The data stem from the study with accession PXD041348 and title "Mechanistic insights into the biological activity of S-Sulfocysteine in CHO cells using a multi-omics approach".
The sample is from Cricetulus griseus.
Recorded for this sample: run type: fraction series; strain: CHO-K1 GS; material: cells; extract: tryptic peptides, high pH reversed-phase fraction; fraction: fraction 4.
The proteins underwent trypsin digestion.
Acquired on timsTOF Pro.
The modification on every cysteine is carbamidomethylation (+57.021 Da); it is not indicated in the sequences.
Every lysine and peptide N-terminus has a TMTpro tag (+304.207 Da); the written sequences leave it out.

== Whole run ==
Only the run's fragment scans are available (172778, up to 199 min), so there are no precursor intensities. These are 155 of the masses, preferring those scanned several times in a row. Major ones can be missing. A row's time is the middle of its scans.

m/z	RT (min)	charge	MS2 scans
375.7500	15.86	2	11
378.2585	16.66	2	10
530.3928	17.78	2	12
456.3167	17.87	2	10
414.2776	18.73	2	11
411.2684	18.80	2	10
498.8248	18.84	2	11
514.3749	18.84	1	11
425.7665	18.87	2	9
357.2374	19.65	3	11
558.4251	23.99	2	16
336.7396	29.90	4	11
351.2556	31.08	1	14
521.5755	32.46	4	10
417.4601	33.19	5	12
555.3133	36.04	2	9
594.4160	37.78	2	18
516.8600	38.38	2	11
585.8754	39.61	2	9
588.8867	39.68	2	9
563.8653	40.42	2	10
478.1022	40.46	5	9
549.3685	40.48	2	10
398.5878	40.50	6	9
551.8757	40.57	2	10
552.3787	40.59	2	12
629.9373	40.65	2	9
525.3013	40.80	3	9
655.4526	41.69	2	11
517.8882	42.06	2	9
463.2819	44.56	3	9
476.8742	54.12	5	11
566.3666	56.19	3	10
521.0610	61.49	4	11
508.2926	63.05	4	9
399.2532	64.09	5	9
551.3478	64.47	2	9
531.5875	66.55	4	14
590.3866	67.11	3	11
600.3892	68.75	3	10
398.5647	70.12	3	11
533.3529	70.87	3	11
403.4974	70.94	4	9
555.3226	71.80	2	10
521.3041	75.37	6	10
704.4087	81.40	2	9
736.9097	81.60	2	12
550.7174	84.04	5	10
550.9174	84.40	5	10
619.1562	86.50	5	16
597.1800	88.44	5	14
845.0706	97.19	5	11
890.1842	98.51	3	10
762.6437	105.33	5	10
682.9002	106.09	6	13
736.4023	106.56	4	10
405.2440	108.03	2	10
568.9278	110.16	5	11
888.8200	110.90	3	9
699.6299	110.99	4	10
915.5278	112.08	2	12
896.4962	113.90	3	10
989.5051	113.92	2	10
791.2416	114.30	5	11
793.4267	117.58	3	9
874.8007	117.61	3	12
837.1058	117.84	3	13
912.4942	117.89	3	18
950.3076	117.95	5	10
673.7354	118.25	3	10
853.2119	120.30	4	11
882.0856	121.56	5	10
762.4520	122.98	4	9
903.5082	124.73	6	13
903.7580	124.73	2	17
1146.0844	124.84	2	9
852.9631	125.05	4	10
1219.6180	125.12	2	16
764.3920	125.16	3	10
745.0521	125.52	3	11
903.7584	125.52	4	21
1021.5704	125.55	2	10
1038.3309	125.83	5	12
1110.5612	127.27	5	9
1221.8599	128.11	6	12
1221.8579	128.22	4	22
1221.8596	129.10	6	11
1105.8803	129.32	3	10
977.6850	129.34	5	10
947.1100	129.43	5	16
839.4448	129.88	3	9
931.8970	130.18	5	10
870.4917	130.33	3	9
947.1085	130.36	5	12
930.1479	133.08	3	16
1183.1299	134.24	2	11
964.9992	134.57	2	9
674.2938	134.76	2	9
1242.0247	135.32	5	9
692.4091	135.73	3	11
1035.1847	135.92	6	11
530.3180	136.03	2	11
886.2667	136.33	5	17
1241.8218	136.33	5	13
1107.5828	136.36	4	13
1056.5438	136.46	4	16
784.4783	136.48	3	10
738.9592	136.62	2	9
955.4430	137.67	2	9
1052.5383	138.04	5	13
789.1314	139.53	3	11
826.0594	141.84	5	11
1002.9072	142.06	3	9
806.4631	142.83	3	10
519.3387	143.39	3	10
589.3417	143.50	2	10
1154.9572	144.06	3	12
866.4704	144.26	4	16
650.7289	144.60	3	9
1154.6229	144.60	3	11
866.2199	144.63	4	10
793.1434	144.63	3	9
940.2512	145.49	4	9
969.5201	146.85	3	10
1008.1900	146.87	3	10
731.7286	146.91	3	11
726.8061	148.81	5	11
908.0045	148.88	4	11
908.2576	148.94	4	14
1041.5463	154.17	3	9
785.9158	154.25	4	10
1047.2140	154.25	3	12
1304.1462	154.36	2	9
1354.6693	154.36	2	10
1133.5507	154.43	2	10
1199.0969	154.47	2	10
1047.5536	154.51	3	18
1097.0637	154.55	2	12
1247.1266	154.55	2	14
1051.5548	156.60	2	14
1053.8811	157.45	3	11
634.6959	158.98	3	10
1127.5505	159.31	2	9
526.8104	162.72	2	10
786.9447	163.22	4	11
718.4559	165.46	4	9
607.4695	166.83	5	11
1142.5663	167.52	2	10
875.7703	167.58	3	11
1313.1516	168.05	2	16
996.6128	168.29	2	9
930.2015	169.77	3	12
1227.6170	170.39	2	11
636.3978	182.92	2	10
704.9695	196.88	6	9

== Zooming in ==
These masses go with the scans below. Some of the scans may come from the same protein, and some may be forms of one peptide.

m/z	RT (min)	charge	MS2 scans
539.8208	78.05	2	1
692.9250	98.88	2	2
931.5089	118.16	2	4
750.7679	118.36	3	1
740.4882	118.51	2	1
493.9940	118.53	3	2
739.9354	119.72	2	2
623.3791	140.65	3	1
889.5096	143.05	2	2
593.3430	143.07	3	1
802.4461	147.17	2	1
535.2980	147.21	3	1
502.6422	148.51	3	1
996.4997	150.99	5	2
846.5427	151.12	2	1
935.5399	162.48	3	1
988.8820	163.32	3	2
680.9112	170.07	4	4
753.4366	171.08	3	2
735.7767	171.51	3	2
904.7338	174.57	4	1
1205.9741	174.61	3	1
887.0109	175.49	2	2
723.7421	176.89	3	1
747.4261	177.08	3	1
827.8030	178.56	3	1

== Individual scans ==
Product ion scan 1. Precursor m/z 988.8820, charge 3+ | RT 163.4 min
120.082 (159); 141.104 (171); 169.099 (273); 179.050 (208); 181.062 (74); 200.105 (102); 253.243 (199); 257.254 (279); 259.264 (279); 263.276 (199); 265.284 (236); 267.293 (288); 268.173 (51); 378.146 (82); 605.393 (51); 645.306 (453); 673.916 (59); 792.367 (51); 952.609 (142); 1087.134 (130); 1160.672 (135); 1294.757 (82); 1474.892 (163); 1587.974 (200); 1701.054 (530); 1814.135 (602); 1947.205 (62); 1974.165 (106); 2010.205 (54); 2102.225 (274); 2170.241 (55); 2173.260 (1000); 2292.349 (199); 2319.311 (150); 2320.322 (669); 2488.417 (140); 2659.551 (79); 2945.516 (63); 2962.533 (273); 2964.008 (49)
Call: NTKPPLSQLLICQAFPAVAQC (0.99)
Peaks accounted for: {"imm(F)": 120.082, "y1": 179.050, "y3": 378.146, "y6": 645.306, "b7^2": 673.916, "y7": 792.367, "b3": 952.609, "b14^2": 1087.134, "b15^2": 1160.672, "b8": 1474.892, "b9": 1587.974, "b10": 1701.054, "b11": 1814.135, "b12": 1974.165, "b13": 2102.225, "b14": 2173.260, "a15": 2292.349, "b15": 2320.322, "b17": 2488.417}

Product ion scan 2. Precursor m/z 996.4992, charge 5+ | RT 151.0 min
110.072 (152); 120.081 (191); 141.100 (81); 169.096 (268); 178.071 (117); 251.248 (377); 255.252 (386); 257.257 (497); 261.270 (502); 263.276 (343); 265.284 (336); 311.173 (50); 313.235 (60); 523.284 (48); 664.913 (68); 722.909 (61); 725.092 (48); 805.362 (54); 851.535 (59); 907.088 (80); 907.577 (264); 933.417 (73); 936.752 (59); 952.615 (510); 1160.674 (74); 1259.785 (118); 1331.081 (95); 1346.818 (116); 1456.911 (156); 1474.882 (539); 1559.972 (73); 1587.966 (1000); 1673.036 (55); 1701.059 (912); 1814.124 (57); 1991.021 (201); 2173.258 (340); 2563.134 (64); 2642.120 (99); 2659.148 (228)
Relative to scan 1, this peptide measures about 2013.84 Da heavier. Shared peaks include scan 1's b3, b8, b9, b10, b11, b14 and b15^2. Moved by the same mass: that scan's y6 to 2659.148 (y24 here).
Call: NTKPPLSQLLICQAFPAVAQCTLHTDDNATMQNGGECLR (0.90)
Peaks accounted for: {"imm(H)": 110.072, "imm(F)": 120.081, "internal-PA-CO": 141.100, "internal-PA": 169.096, "internal-PPLSQ": 523.284, "b7-H2O^2": 664.913, "y7": 805.362, "b11^2": 907.577, "y8": 933.417, "b3": 952.615, "b15^2": 1160.674, "b6": 1259.785, "b7": 1346.818, "b8": 1474.882, "a9": 1559.972, "b9": 1587.966, "b10": 1701.059, "b11": 1814.124, "b14": 2173.258, "y24-NH3": 2642.120, "y24": 2659.148}

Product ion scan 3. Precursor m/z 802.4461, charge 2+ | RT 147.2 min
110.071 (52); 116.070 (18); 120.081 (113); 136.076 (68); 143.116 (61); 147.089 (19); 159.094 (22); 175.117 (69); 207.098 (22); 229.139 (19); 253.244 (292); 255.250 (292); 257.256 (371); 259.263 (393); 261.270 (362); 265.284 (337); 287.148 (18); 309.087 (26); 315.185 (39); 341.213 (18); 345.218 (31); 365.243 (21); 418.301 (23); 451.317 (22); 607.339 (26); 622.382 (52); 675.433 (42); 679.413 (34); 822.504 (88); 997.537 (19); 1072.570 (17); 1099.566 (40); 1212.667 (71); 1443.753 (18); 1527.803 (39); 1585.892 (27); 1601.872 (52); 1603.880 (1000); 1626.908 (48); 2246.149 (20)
Call: IFTMAEVYGIR (0.90)
Peaks accounted for: {"imm(F)": 120.081, "imm(Y)": 136.076, "y1": 175.117, "y3": 345.218, "b1": 418.301, "b6": 997.537, "precursor": 1603.880}

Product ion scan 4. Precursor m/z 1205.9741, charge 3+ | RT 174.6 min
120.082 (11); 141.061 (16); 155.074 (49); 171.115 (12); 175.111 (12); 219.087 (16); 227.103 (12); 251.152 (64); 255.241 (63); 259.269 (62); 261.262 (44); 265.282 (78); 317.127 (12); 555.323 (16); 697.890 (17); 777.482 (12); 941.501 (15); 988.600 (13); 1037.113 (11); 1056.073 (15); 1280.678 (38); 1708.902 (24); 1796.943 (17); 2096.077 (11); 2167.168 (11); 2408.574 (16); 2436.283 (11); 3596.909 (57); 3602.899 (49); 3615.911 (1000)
Call: FTVAMSPELIQQFLQATVSGLHETQPPSVR (0.60)
Peaks accounted for: {"imm(F)": 120.082, "y5": 555.323, "b6": 941.501, "b9": 1280.678, "b13": 1796.943, "b20-NH3": 2436.283, "precursor": 3615.911}

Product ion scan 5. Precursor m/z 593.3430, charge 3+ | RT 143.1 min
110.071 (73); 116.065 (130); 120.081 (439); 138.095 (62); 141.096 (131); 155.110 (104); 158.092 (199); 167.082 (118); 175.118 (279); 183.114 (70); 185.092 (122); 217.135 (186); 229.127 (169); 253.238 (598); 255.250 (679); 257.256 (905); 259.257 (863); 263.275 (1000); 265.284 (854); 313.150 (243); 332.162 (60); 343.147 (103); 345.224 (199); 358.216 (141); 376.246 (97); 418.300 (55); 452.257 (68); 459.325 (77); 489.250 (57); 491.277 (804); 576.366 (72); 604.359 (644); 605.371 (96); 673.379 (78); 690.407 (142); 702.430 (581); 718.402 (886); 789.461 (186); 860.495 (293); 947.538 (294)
Call: ADLNLSASPFLLGR (0.99)
Peaks accounted for: {"imm(F)": 120.081, "y1-NH3": 158.092, "internal-SP-H2O": 167.082, "y1": 175.118, "internal-SP": 185.092, "y3": 345.224, "b1": 376.246, "b2": 491.277, "a3": 576.366, "b3": 604.359, "y5": 605.371, "a4": 690.407, "y6": 702.430, "b4": 718.402, "y7": 789.461, "y8": 860.495, "y9": 947.538}

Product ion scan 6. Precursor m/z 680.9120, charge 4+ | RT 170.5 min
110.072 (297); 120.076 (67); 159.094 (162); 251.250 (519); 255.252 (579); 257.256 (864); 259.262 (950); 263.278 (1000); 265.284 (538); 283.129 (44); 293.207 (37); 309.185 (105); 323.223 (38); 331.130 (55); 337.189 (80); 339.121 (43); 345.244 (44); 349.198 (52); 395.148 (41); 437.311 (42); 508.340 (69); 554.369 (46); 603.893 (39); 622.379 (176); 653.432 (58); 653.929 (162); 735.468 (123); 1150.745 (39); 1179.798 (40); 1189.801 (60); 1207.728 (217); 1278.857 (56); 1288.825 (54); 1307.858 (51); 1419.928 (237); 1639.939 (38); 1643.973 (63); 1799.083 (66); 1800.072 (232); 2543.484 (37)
Call: no reliable match

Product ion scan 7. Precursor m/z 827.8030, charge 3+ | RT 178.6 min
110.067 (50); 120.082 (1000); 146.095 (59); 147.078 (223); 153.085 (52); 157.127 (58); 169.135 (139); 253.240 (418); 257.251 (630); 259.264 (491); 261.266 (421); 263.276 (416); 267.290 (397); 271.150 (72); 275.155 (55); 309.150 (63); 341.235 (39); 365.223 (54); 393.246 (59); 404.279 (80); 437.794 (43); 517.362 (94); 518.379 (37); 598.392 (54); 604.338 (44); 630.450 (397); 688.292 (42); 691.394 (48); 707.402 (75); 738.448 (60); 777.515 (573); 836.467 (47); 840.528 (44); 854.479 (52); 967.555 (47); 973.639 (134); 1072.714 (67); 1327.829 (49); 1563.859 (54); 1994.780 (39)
Call: VLIFPVVQQFTEAFVQALQ (0.85)
Peaks accounted for: {"imm(F)": 120.082, "y1": 147.078, "b1": 404.279, "b2": 517.362, "b3": 630.450, "b4": 777.515, "b6": 973.639, "b7": 1072.714}

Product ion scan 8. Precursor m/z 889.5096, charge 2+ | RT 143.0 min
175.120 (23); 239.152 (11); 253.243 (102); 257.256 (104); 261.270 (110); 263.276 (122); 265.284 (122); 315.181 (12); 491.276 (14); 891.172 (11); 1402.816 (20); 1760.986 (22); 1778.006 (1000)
Call: ADLNLSASPFLLGR (0.60)
Peaks accounted for: {"y1": 175.120, "b2": 491.276, "precursor": 1778.006}

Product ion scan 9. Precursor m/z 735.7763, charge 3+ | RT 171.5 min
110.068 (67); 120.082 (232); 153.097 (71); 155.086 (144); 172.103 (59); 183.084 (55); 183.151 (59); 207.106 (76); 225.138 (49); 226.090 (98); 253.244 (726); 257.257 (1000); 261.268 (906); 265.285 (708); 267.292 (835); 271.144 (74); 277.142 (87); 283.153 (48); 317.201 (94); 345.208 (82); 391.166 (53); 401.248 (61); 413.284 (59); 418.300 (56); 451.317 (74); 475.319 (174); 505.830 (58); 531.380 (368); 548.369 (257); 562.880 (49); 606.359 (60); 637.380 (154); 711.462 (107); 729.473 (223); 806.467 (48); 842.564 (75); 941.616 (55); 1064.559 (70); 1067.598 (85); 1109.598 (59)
Call: LIPTLVSIMQAPADK (0.90)
Peaks accounted for: {"b1": 418.300, "y1": 451.317, "b2": 531.380, "y3": 637.380, "b4-H2O": 711.462, "b4": 729.473, "b5": 842.564, "b6": 941.616, "y7": 1064.559}

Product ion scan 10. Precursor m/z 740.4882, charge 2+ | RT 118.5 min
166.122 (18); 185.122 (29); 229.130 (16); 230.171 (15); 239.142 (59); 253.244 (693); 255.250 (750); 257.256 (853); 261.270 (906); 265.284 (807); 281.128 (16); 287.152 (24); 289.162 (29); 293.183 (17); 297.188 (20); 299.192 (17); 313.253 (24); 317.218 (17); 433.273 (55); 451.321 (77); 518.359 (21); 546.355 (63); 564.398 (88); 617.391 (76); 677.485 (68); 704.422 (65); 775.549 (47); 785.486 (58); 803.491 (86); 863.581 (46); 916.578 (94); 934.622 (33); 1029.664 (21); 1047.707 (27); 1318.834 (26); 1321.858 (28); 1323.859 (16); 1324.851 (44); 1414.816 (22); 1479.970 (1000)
Call: QLASVILK (0.90)
Peaks accounted for: {"b1": 433.273, "y1": 451.321, "a2": 518.359, "b2": 546.355, "y2": 564.398, "b3": 617.391, "y3": 677.485, "b4": 704.422, "b5-H2O": 785.486, "b5": 803.491, "y5": 863.581, "b6": 916.578, "y6": 934.622, "b7": 1029.664, "y7": 1047.707, "precursor": 1479.970}

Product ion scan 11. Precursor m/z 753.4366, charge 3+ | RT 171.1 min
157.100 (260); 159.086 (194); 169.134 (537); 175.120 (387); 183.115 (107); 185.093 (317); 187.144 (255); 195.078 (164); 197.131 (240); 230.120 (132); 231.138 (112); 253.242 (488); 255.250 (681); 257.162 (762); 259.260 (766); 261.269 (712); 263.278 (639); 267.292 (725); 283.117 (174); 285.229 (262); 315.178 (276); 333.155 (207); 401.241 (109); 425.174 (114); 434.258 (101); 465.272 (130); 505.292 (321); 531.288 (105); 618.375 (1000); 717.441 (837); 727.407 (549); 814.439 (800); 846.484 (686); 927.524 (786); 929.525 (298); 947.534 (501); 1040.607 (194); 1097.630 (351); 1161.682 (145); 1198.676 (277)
Call: EALVETLTGILSPVQEVR (0.99)
Peaks accounted for: {"y1": 175.120, "internal-SP": 185.093, "y2-NH3": 257.162, "b1": 434.258, "b2": 505.292, "y4": 531.288, "b3": 618.375, "b4": 717.441, "y6": 727.407, "y7": 814.439, "b5": 846.484, "y8": 927.524, "b6-H2O": 929.525, "b6": 947.534, "y9": 1040.607, "y10": 1097.630, "y11": 1198.676}

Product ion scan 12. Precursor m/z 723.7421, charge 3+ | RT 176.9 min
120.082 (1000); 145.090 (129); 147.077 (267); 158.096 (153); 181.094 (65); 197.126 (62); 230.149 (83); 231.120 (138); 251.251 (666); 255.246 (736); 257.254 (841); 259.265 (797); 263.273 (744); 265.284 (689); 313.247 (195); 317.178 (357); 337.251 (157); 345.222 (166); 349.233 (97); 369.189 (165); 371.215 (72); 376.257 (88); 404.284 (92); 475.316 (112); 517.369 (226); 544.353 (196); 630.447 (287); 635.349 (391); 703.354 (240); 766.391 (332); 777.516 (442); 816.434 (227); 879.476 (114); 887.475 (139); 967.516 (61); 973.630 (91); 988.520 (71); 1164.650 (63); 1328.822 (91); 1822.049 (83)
Compared with scan 7, this peptide measures about 312.18 Da lighter. Shared peaks include that scan's b1, b2, b3, b4, b6 and y1.
Call: VLIFPVVQQFTEAFVQ (0.70)
Peaks accounted for: {"imm(F)": 120.082, "y1": 147.077, "b1": 404.284, "b2": 517.369, "b3": 630.447, "b4": 777.516, "b6": 973.630, "b9": 1328.822}

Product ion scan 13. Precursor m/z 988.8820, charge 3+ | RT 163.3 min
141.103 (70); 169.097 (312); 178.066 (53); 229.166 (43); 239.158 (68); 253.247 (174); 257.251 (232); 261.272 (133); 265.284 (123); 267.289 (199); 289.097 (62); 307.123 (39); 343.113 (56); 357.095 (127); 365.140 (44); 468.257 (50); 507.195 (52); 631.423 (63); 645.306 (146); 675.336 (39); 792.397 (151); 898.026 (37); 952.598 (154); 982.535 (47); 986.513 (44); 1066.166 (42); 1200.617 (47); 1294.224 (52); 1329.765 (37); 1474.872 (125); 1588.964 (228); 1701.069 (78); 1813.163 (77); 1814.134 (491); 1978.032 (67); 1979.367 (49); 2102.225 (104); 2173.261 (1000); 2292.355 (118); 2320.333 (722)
Same precursor as scan 1 and at about the same time. Shared peaks include scan 1's b3, b8, b10, b11, b13, b14, b15 and y6.
Call: NTKPPLSQLLICQAFPAVAQC (0.85)
Peaks accounted for: {"internal-PA-CO": 141.103, "internal-PA": 169.097, "y2-H2O": 289.097, "y6": 645.306, "b3": 952.598, "b19^2": 1329.765, "b8": 1474.872, "b10": 1701.069, "b11": 1814.134, "b13": 2102.225, "b14": 2173.261, "b15": 2320.333}

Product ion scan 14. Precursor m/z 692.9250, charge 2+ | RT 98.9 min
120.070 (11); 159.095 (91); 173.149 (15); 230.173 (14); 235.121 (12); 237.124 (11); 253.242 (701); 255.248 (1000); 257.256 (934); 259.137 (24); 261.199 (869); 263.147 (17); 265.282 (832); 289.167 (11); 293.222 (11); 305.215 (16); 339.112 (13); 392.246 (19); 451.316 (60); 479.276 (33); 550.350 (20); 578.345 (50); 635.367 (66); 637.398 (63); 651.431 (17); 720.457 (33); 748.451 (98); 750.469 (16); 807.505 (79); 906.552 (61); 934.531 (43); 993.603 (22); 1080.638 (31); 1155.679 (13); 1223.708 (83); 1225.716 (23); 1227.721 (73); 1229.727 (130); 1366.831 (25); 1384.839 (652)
Call: SSVGLWK (0.90)
Peaks accounted for: {"tag ion": 305.215, "b1": 392.246, "y1": 451.316, "b2": 479.276, "a3": 550.350, "b3": 578.345, "b4": 635.367, "y2": 637.398, "a5": 720.457, "b5": 748.451, "y4": 807.505, "b6": 934.531, "y6": 993.603, "precursor": 1384.839}

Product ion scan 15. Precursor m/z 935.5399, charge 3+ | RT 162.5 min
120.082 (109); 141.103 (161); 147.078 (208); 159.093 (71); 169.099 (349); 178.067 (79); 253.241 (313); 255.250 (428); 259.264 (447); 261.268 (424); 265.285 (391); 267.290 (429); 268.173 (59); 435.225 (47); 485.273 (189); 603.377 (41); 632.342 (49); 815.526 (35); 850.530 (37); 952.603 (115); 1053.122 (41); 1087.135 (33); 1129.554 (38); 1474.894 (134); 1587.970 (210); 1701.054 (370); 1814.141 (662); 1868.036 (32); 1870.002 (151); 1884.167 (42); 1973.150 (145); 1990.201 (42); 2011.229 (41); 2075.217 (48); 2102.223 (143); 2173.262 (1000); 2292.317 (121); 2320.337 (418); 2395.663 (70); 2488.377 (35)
Relative to scan 1, the neutral mass is about 160.03 Da lighter. The peaks in common include scan 1's b8, b9, b10, b11, b13, b14, b14^2 and b15. Moved by the same mass: scan 1's y6 to 485.273 (y5 here), y7 to 632.342 (y6 here).
Call: NTKPPLSQLLICQAFPAVAQ (0.99)
Peaks accounted for: {"imm(F)": 120.082, "internal-PA-CO": 141.103, "y1": 147.078, "internal-PA": 169.099, "y5": 485.273, "y6": 632.342, "b3": 952.603, "b14^2": 1087.135, "b8": 1474.894, "b9": 1587.970, "b10": 1701.054, "b11": 1814.141, "b13": 2102.223, "b14": 2173.262, "b15": 2320.337}

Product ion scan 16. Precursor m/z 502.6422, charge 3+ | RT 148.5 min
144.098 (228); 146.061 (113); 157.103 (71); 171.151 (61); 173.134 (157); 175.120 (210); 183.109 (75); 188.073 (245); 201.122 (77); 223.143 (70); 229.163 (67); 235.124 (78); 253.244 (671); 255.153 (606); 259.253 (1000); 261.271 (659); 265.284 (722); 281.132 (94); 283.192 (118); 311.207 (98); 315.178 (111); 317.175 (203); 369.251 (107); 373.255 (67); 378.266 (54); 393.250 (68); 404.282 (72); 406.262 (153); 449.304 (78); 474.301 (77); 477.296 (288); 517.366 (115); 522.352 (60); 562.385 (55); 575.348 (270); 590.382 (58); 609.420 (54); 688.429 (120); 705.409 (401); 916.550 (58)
Call: TAIDILTTVVR (0.99)
Peaks accounted for: {"y1": 175.120, "y3": 373.255, "a1": 378.266, "b1": 406.262, "a2": 449.304, "y4": 474.301, "b2": 477.296, "a3": 562.385, "y5": 575.348, "b3": 590.382, "y6": 688.429, "b4": 705.409, "y8": 916.550}

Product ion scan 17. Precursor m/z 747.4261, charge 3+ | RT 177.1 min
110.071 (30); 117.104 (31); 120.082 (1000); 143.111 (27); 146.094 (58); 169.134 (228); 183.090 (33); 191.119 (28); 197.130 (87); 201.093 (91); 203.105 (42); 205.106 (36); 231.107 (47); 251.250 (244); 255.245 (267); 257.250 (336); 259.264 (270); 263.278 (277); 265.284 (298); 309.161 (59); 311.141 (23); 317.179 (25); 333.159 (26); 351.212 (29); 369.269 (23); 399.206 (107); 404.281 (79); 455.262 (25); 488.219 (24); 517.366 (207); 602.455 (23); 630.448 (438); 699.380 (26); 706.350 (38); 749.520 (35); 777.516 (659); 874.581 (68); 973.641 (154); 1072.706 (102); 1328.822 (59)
Relative to scan 7, this peptide measures about 241.13 Da lighter. Shared peaks include that scan's b1, b2, b3, b4, b6 and b7.
Call: VLIFPVVQQFTEAFVQA (0.99)
Peaks accounted for: {"imm(F)": 120.082, "internal-PV-CO": 169.134, "internal-PV": 197.130, "y3": 317.179, "b1": 404.281, "internal-VVQQ": 455.262, "b2": 517.366, "a3": 602.455, "b3": 630.448, "internal-PVVQQF": 699.380, "a4": 749.520, "b4": 777.516, "b6": 973.641, "b7": 1072.706, "b9": 1328.822}

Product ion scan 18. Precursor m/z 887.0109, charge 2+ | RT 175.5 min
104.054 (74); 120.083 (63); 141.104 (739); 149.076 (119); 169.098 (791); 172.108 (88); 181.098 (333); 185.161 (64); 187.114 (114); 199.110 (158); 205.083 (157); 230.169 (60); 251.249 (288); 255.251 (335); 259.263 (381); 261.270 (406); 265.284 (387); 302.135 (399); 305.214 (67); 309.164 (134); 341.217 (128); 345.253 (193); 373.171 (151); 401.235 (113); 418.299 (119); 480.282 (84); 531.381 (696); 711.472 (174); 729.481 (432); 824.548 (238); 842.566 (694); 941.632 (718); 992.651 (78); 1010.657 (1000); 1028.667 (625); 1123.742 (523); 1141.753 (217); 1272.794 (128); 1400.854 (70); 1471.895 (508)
Compared with scan 9, this peptide measures about 432.30 Da lighter. Shared peaks include that scan's b1, b2, b4, b5 and b6. Shifted by that mass: scan 9's y3 to 205.083 (y2 here).
Call: LIPTLVSIMQAPAD (0.99)
Peaks accounted for: {"imm(M)": 104.054, "internal-AP-CO": 141.104, "internal-AP": 169.098, "internal-PT-H2O": 181.098, "internal-PT": 199.110, "y2": 205.083, "y3": 302.135, "tag ion": 305.214, "y4": 373.171, "b1": 418.299, "b2": 531.381, "b4-H2O": 711.472, "b4": 729.481, "b5-H2O": 824.548, "b5": 842.566, "b6": 941.632, "b7-H2O": 1010.657, "b7": 1028.667, "b8-H2O": 1123.742, "b8": 1141.753, "b9": 1272.794, "b10": 1400.854, "b11": 1471.895}

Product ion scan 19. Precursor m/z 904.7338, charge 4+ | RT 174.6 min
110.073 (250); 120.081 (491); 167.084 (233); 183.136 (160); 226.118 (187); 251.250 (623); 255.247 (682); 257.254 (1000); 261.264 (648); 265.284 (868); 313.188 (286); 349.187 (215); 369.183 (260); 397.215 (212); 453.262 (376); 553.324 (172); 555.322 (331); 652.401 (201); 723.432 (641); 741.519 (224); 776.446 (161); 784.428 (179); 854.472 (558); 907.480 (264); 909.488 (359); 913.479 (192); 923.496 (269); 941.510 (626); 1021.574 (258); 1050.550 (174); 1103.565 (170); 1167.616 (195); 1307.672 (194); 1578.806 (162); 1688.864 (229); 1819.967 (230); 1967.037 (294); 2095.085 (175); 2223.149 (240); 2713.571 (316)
Call: FTVAMSPELIQQFLQATVSGLHETQPPSVR (0.99)
Peaks accounted for: {"imm(H)": 110.073, "imm(F)": 120.081, "internal-QP": 226.118, "internal-LQA": 313.188, "b2": 553.324, "y5": 555.322, "b3": 652.401, "b4": 723.432, "y7": 784.428, "b5": 854.472, "y8": 913.479, "b6-H2O": 923.496, "b6": 941.510, "y9": 1050.550, "y20-NH3^2": 1103.565, "b8": 1167.616, "y12": 1307.672, "y15": 1578.806, "y16-H2O": 1688.864, "y17": 1819.967, "y18": 1967.037, "y19": 2095.085, "y20": 2223.149}

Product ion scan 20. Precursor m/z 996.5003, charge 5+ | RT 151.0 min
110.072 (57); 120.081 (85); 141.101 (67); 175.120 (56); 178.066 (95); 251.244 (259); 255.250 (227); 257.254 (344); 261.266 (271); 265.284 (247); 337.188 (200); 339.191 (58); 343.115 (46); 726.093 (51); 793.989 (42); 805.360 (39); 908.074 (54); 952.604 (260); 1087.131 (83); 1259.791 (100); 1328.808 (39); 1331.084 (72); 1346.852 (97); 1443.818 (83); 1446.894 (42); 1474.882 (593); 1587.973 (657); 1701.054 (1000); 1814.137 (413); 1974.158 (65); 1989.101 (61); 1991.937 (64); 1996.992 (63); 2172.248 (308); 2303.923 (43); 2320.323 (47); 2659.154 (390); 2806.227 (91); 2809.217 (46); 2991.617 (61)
The same precursor as scan 2 and at about the same time. The peaks in common include scan 2's b3, b6, b8, b9, b10, b11, y7 and y24.
Call: NTKPPLSQLLICQAFPAVAQCTLHTDDNATMQNGGECLR (0.90)
Peaks accounted for: {"imm(H)": 110.072, "imm(F)": 120.081, "y1": 175.120, "y7": 805.360, "b3": 952.604, "b14^2": 1087.131, "b6": 1259.791, "b7-H2O": 1328.808, "a8": 1446.894, "b8": 1474.882, "b9": 1587.973, "b10": 1701.054, "b11": 1814.137, "b12": 1974.158, "y20-NH3": 2303.923, "b15": 2320.323, "y24": 2659.154, "y25": 2806.227}

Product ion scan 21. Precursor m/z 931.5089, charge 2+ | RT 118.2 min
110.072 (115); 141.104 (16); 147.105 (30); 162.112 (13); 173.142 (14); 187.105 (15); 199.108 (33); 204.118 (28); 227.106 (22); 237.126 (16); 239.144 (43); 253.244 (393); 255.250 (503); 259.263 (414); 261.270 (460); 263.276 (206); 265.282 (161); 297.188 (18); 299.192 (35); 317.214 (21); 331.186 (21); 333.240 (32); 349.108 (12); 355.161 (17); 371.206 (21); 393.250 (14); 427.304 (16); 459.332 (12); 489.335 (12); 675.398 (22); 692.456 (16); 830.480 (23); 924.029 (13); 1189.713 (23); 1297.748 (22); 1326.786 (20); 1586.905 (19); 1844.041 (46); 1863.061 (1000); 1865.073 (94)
Call: AIWGYCDQLK (0.60)
Peaks accounted for: {"b2": 489.335, "y3": 692.456}

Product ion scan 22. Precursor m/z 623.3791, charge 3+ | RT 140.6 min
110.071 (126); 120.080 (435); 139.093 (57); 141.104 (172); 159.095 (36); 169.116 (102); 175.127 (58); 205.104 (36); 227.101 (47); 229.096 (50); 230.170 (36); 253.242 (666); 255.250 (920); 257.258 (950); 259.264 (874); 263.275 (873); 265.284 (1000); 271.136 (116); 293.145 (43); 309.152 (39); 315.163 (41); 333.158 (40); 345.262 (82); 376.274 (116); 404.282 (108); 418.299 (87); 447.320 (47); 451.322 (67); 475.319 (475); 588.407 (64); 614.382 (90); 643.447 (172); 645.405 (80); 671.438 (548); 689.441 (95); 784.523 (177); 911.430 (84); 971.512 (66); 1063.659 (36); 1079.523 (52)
Call: VAPVILPEMYK (0.99)
Peaks accounted for: {"b1": 404.282, "a2": 447.320, "y1": 451.322, "b2": 475.319, "y2": 614.382, "a4": 643.447, "b4": 671.438, "b5": 784.523, "y5": 971.512}

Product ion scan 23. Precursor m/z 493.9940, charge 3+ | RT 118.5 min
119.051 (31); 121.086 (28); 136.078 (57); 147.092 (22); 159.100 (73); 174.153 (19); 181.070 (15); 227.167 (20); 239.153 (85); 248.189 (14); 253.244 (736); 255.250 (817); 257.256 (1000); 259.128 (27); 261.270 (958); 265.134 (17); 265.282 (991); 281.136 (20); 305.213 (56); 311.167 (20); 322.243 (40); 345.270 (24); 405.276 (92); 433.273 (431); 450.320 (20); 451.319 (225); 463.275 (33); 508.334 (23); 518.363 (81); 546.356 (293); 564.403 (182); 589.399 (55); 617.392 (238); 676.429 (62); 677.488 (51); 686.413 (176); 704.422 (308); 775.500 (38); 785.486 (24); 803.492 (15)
Same neutral mass as scan 10, at another charge and at about the same time. Recurring here: scan 10's b1, b2, b3, b4, b5, y1, y2 and y3.
Call: QLASVILK (0.99)
Peaks accounted for: {"tag ion": 305.213, "a1": 405.276, "b1": 433.273, "y1": 451.319, "a2": 518.363, "b2": 546.356, "y2": 564.403, "a3": 589.399, "b3": 617.392, "a4": 676.429, "y3": 677.488, "b4-H2O": 686.413, "b4": 704.422, "a5": 775.500, "b5-H2O": 785.486, "b5": 803.492}

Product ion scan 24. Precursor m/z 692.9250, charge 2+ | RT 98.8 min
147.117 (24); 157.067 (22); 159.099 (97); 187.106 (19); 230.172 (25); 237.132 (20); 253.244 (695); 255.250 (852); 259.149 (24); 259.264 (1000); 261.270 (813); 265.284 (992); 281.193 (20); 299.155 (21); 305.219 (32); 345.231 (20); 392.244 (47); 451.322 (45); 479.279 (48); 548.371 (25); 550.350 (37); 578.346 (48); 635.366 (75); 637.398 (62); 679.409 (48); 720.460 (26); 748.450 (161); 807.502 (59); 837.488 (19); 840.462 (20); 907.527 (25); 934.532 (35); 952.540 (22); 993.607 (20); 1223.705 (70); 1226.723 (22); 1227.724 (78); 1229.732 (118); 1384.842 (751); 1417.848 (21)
The same precursor as scan 14 and at about the same time. Recurring here: scan 14's b3, b4, b5, b6, y1, y2, y4 and y6.
Call: SSVGLWK (0.90)
Peaks accounted for: {"b1": 392.244, "y1": 451.322, "b2": 479.279, "a3": 550.350, "b3": 578.346, "b4": 635.366, "y2": 637.398, "a5": 720.460, "b5": 748.450, "y4": 807.502, "b6": 934.532, "y6": 993.607, "precursor": 1384.842}

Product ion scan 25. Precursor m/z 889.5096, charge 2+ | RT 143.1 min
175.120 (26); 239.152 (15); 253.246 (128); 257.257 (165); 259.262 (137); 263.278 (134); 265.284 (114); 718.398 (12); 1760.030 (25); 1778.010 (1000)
Call: ADLNLSASPFLLGR (0.60)
Peaks accounted for: {"y1": 175.120, "b4": 718.398, "precursor": 1778.010}

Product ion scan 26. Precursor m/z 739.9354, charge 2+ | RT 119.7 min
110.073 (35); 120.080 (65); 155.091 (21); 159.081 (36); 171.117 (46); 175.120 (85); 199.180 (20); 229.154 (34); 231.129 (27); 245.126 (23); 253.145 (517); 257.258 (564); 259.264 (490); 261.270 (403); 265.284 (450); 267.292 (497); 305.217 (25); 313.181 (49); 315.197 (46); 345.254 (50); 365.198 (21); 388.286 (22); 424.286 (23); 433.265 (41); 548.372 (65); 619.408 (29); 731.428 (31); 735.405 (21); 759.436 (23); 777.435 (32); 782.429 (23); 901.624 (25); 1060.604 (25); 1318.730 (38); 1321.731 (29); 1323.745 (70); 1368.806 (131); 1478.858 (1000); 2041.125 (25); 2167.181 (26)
Call: NLSASPFLLGR (0.50)
Peaks accounted for: {"imm(F)": 120.080, "y1": 175.120, "tag ion": 305.217, "precursor-NH3^2": 731.428, "b5-H2O": 759.436, "b5": 777.435, "y10": 1060.604, "precursor": 1478.858}

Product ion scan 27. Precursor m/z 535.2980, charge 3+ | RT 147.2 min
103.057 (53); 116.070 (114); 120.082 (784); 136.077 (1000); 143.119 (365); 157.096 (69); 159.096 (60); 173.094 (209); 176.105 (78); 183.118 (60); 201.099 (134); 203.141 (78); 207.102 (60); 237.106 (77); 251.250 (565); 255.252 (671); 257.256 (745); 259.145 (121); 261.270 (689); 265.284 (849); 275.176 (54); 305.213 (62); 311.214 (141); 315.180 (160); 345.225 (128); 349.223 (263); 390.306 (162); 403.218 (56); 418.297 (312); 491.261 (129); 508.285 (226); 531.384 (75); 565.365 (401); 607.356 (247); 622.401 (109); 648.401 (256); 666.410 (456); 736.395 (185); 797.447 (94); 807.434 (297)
Call: IFTMAEVYGIR (0.99)
Peaks accounted for: {"imm(F)": 120.082, "imm(Y)": 136.077, "tag ion": 305.213, "y3": 345.225, "a1": 390.306, "b1": 418.297, "y4-NH3": 491.261, "y4": 508.285, "b2": 565.365, "y5": 607.356, "b3-H2O": 648.401, "b3": 666.410, "y6": 736.395, "b4": 797.447, "y7": 807.434}

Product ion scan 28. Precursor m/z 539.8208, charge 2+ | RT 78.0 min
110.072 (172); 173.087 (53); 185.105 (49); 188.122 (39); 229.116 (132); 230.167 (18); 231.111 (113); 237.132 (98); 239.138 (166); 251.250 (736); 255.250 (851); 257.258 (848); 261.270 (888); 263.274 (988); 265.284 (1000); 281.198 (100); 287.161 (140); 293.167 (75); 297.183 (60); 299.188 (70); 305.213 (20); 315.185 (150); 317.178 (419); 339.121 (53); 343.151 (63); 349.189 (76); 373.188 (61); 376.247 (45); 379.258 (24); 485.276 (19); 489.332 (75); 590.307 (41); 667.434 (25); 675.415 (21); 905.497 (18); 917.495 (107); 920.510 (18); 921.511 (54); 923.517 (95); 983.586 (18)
Call: ALWAASR (0.90)
Peaks accounted for: {"tag ion": 305.213, "b1": 376.247, "b2": 489.332, "y5": 590.307, "b3": 675.415}

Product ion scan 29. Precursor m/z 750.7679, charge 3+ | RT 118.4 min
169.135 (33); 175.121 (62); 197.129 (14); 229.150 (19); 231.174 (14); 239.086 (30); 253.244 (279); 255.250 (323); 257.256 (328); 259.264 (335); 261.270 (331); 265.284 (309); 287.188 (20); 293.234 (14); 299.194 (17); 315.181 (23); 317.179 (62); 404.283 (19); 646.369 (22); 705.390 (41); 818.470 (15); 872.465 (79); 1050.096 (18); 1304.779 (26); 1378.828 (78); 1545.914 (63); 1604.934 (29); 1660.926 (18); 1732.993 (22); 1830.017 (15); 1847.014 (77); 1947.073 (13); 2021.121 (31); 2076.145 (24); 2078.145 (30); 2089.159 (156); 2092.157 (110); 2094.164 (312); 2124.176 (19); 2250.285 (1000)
Call: VWDLQKPEQPVFR (0.90)
Peaks accounted for: {"y1": 175.121, "b1": 404.283, "y5": 646.369, "b3": 705.390, "b4": 818.470, "y7": 872.465, "y8": 1304.779, "b6": 1378.828, "y10": 1545.914, "b8": 1604.934, "y11": 1660.926, "b9": 1732.993, "b10": 1830.017, "y12": 1847.014, "b12": 2076.145, "precursor": 2250.285}

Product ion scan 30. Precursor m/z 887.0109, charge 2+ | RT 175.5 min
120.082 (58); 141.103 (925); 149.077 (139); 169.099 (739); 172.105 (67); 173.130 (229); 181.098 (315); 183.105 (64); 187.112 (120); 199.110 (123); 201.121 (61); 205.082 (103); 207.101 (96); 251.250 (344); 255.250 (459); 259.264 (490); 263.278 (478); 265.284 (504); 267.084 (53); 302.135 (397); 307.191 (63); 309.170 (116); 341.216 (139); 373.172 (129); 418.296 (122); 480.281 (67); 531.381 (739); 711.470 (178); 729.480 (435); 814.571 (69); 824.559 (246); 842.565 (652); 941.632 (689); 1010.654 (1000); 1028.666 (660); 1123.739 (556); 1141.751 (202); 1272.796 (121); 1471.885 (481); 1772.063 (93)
Same precursor as scan 18 and at about the same time. The peaks in common include scan 18's b6, b7, b8, b9, b11, y2, y3 and y4.
Call: LIPTLVSIMQAPAD (0.99)
Peaks accounted for: {"internal-SI-CO": 173.130, "internal-SI": 201.121, "y2": 205.082, "y3": 302.135, "y4": 373.172, "b1": 418.296, "b2": 531.381, "b4-H2O": 711.470, "b4": 729.480, "a5": 814.571, "b5-H2O": 824.559, "b5": 842.565, "b6": 941.632, "b7-H2O": 1010.654, "b7": 1028.666, "b8-H2O": 1123.739, "b8": 1141.751, "b9": 1272.796, "b11": 1471.885}

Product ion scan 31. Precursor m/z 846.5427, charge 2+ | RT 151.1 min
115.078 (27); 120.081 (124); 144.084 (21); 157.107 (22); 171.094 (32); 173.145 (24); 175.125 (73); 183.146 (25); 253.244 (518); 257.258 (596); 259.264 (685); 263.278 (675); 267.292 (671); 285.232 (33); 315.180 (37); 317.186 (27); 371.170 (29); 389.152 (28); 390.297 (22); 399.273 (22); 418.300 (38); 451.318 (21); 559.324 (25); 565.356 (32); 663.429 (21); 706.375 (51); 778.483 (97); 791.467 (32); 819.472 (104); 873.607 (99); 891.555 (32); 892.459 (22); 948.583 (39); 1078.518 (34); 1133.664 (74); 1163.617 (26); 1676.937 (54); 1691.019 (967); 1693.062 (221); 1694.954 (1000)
Call: unknown

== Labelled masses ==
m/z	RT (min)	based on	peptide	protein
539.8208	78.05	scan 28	ALWAASR	Ipo9
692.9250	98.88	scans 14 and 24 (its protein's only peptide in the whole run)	SSVGLWK	Emp1 (rests on one peptide)
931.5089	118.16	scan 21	AIWGYCDQLK (uncertain)	Ipo9, if the peptide is right
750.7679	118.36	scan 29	VWDLQKPEQPVFR	Wdr74
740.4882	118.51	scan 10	QLASVILK	Ipo9
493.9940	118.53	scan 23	QLASVILK	Ipo9
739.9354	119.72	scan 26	NLSASPFLLGR (uncertain)	Ipo9, if the peptide is right
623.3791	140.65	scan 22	VAPVILPEMYK	Ipo9
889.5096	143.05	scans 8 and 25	ADLNLSASPFLLGR (uncertain)	Ipo9, if the peptide is right
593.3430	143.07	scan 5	ADLNLSASPFLLGR	Ipo9
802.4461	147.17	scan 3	IFTMAEVYGIR	Ipo9
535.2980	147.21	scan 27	IFTMAEVYGIR	Ipo9
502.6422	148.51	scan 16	TAIDILTTVVR	Ipo9
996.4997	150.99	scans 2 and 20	NTKPPLSQLLICQAFPAVAQCTLHTDDNATMQNGGECLR	Ipo9
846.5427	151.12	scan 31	unknown	-
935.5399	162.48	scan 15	NTKPPLSQLLICQAFPAVAQ	Ipo9
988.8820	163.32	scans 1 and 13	NTKPPLSQLLICQAFPAVAQC	Ipo9
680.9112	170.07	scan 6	unknown	-
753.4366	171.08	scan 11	EALVETLTGILSPVQEVR	Ipo9
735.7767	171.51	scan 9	LIPTLVSIMQAPADK	Ipo9
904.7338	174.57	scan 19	FTVAMSPELIQQFLQATVSGLHETQPPSVR	Ipo9
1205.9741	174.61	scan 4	FTVAMSPELIQQFLQATVSGLHETQPPSVR (uncertain)	Ipo9, if the peptide is right
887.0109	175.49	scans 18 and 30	LIPTLVSIMQAPAD	Ipo9
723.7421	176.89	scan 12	VLIFPVVQQFTEAFVQ (uncertain)	Ipo9, if the peptide is right
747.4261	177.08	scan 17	VLIFPVVQQFTEAFVQA	Ipo9
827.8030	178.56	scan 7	VLIFPVVQQFTEAFVQALQ	Ipo9

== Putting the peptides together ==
- Scans 1, 2, 3, 5, 7, 9, 10, 11, 13, 15, 16, 17, 18, 19, 20, 22, 23, 27, 28 and 30: 15 peptides of Importin-9 isoform X1 (Ipo9, A0A9J7G467). These scans cover residues 23-40, 75-82, 185-206, 235-253, 484-534, 647-661 and 669-718 of its 1042 residues. Scans 4, 8, 12, 21, 25 and 26 may belong here too.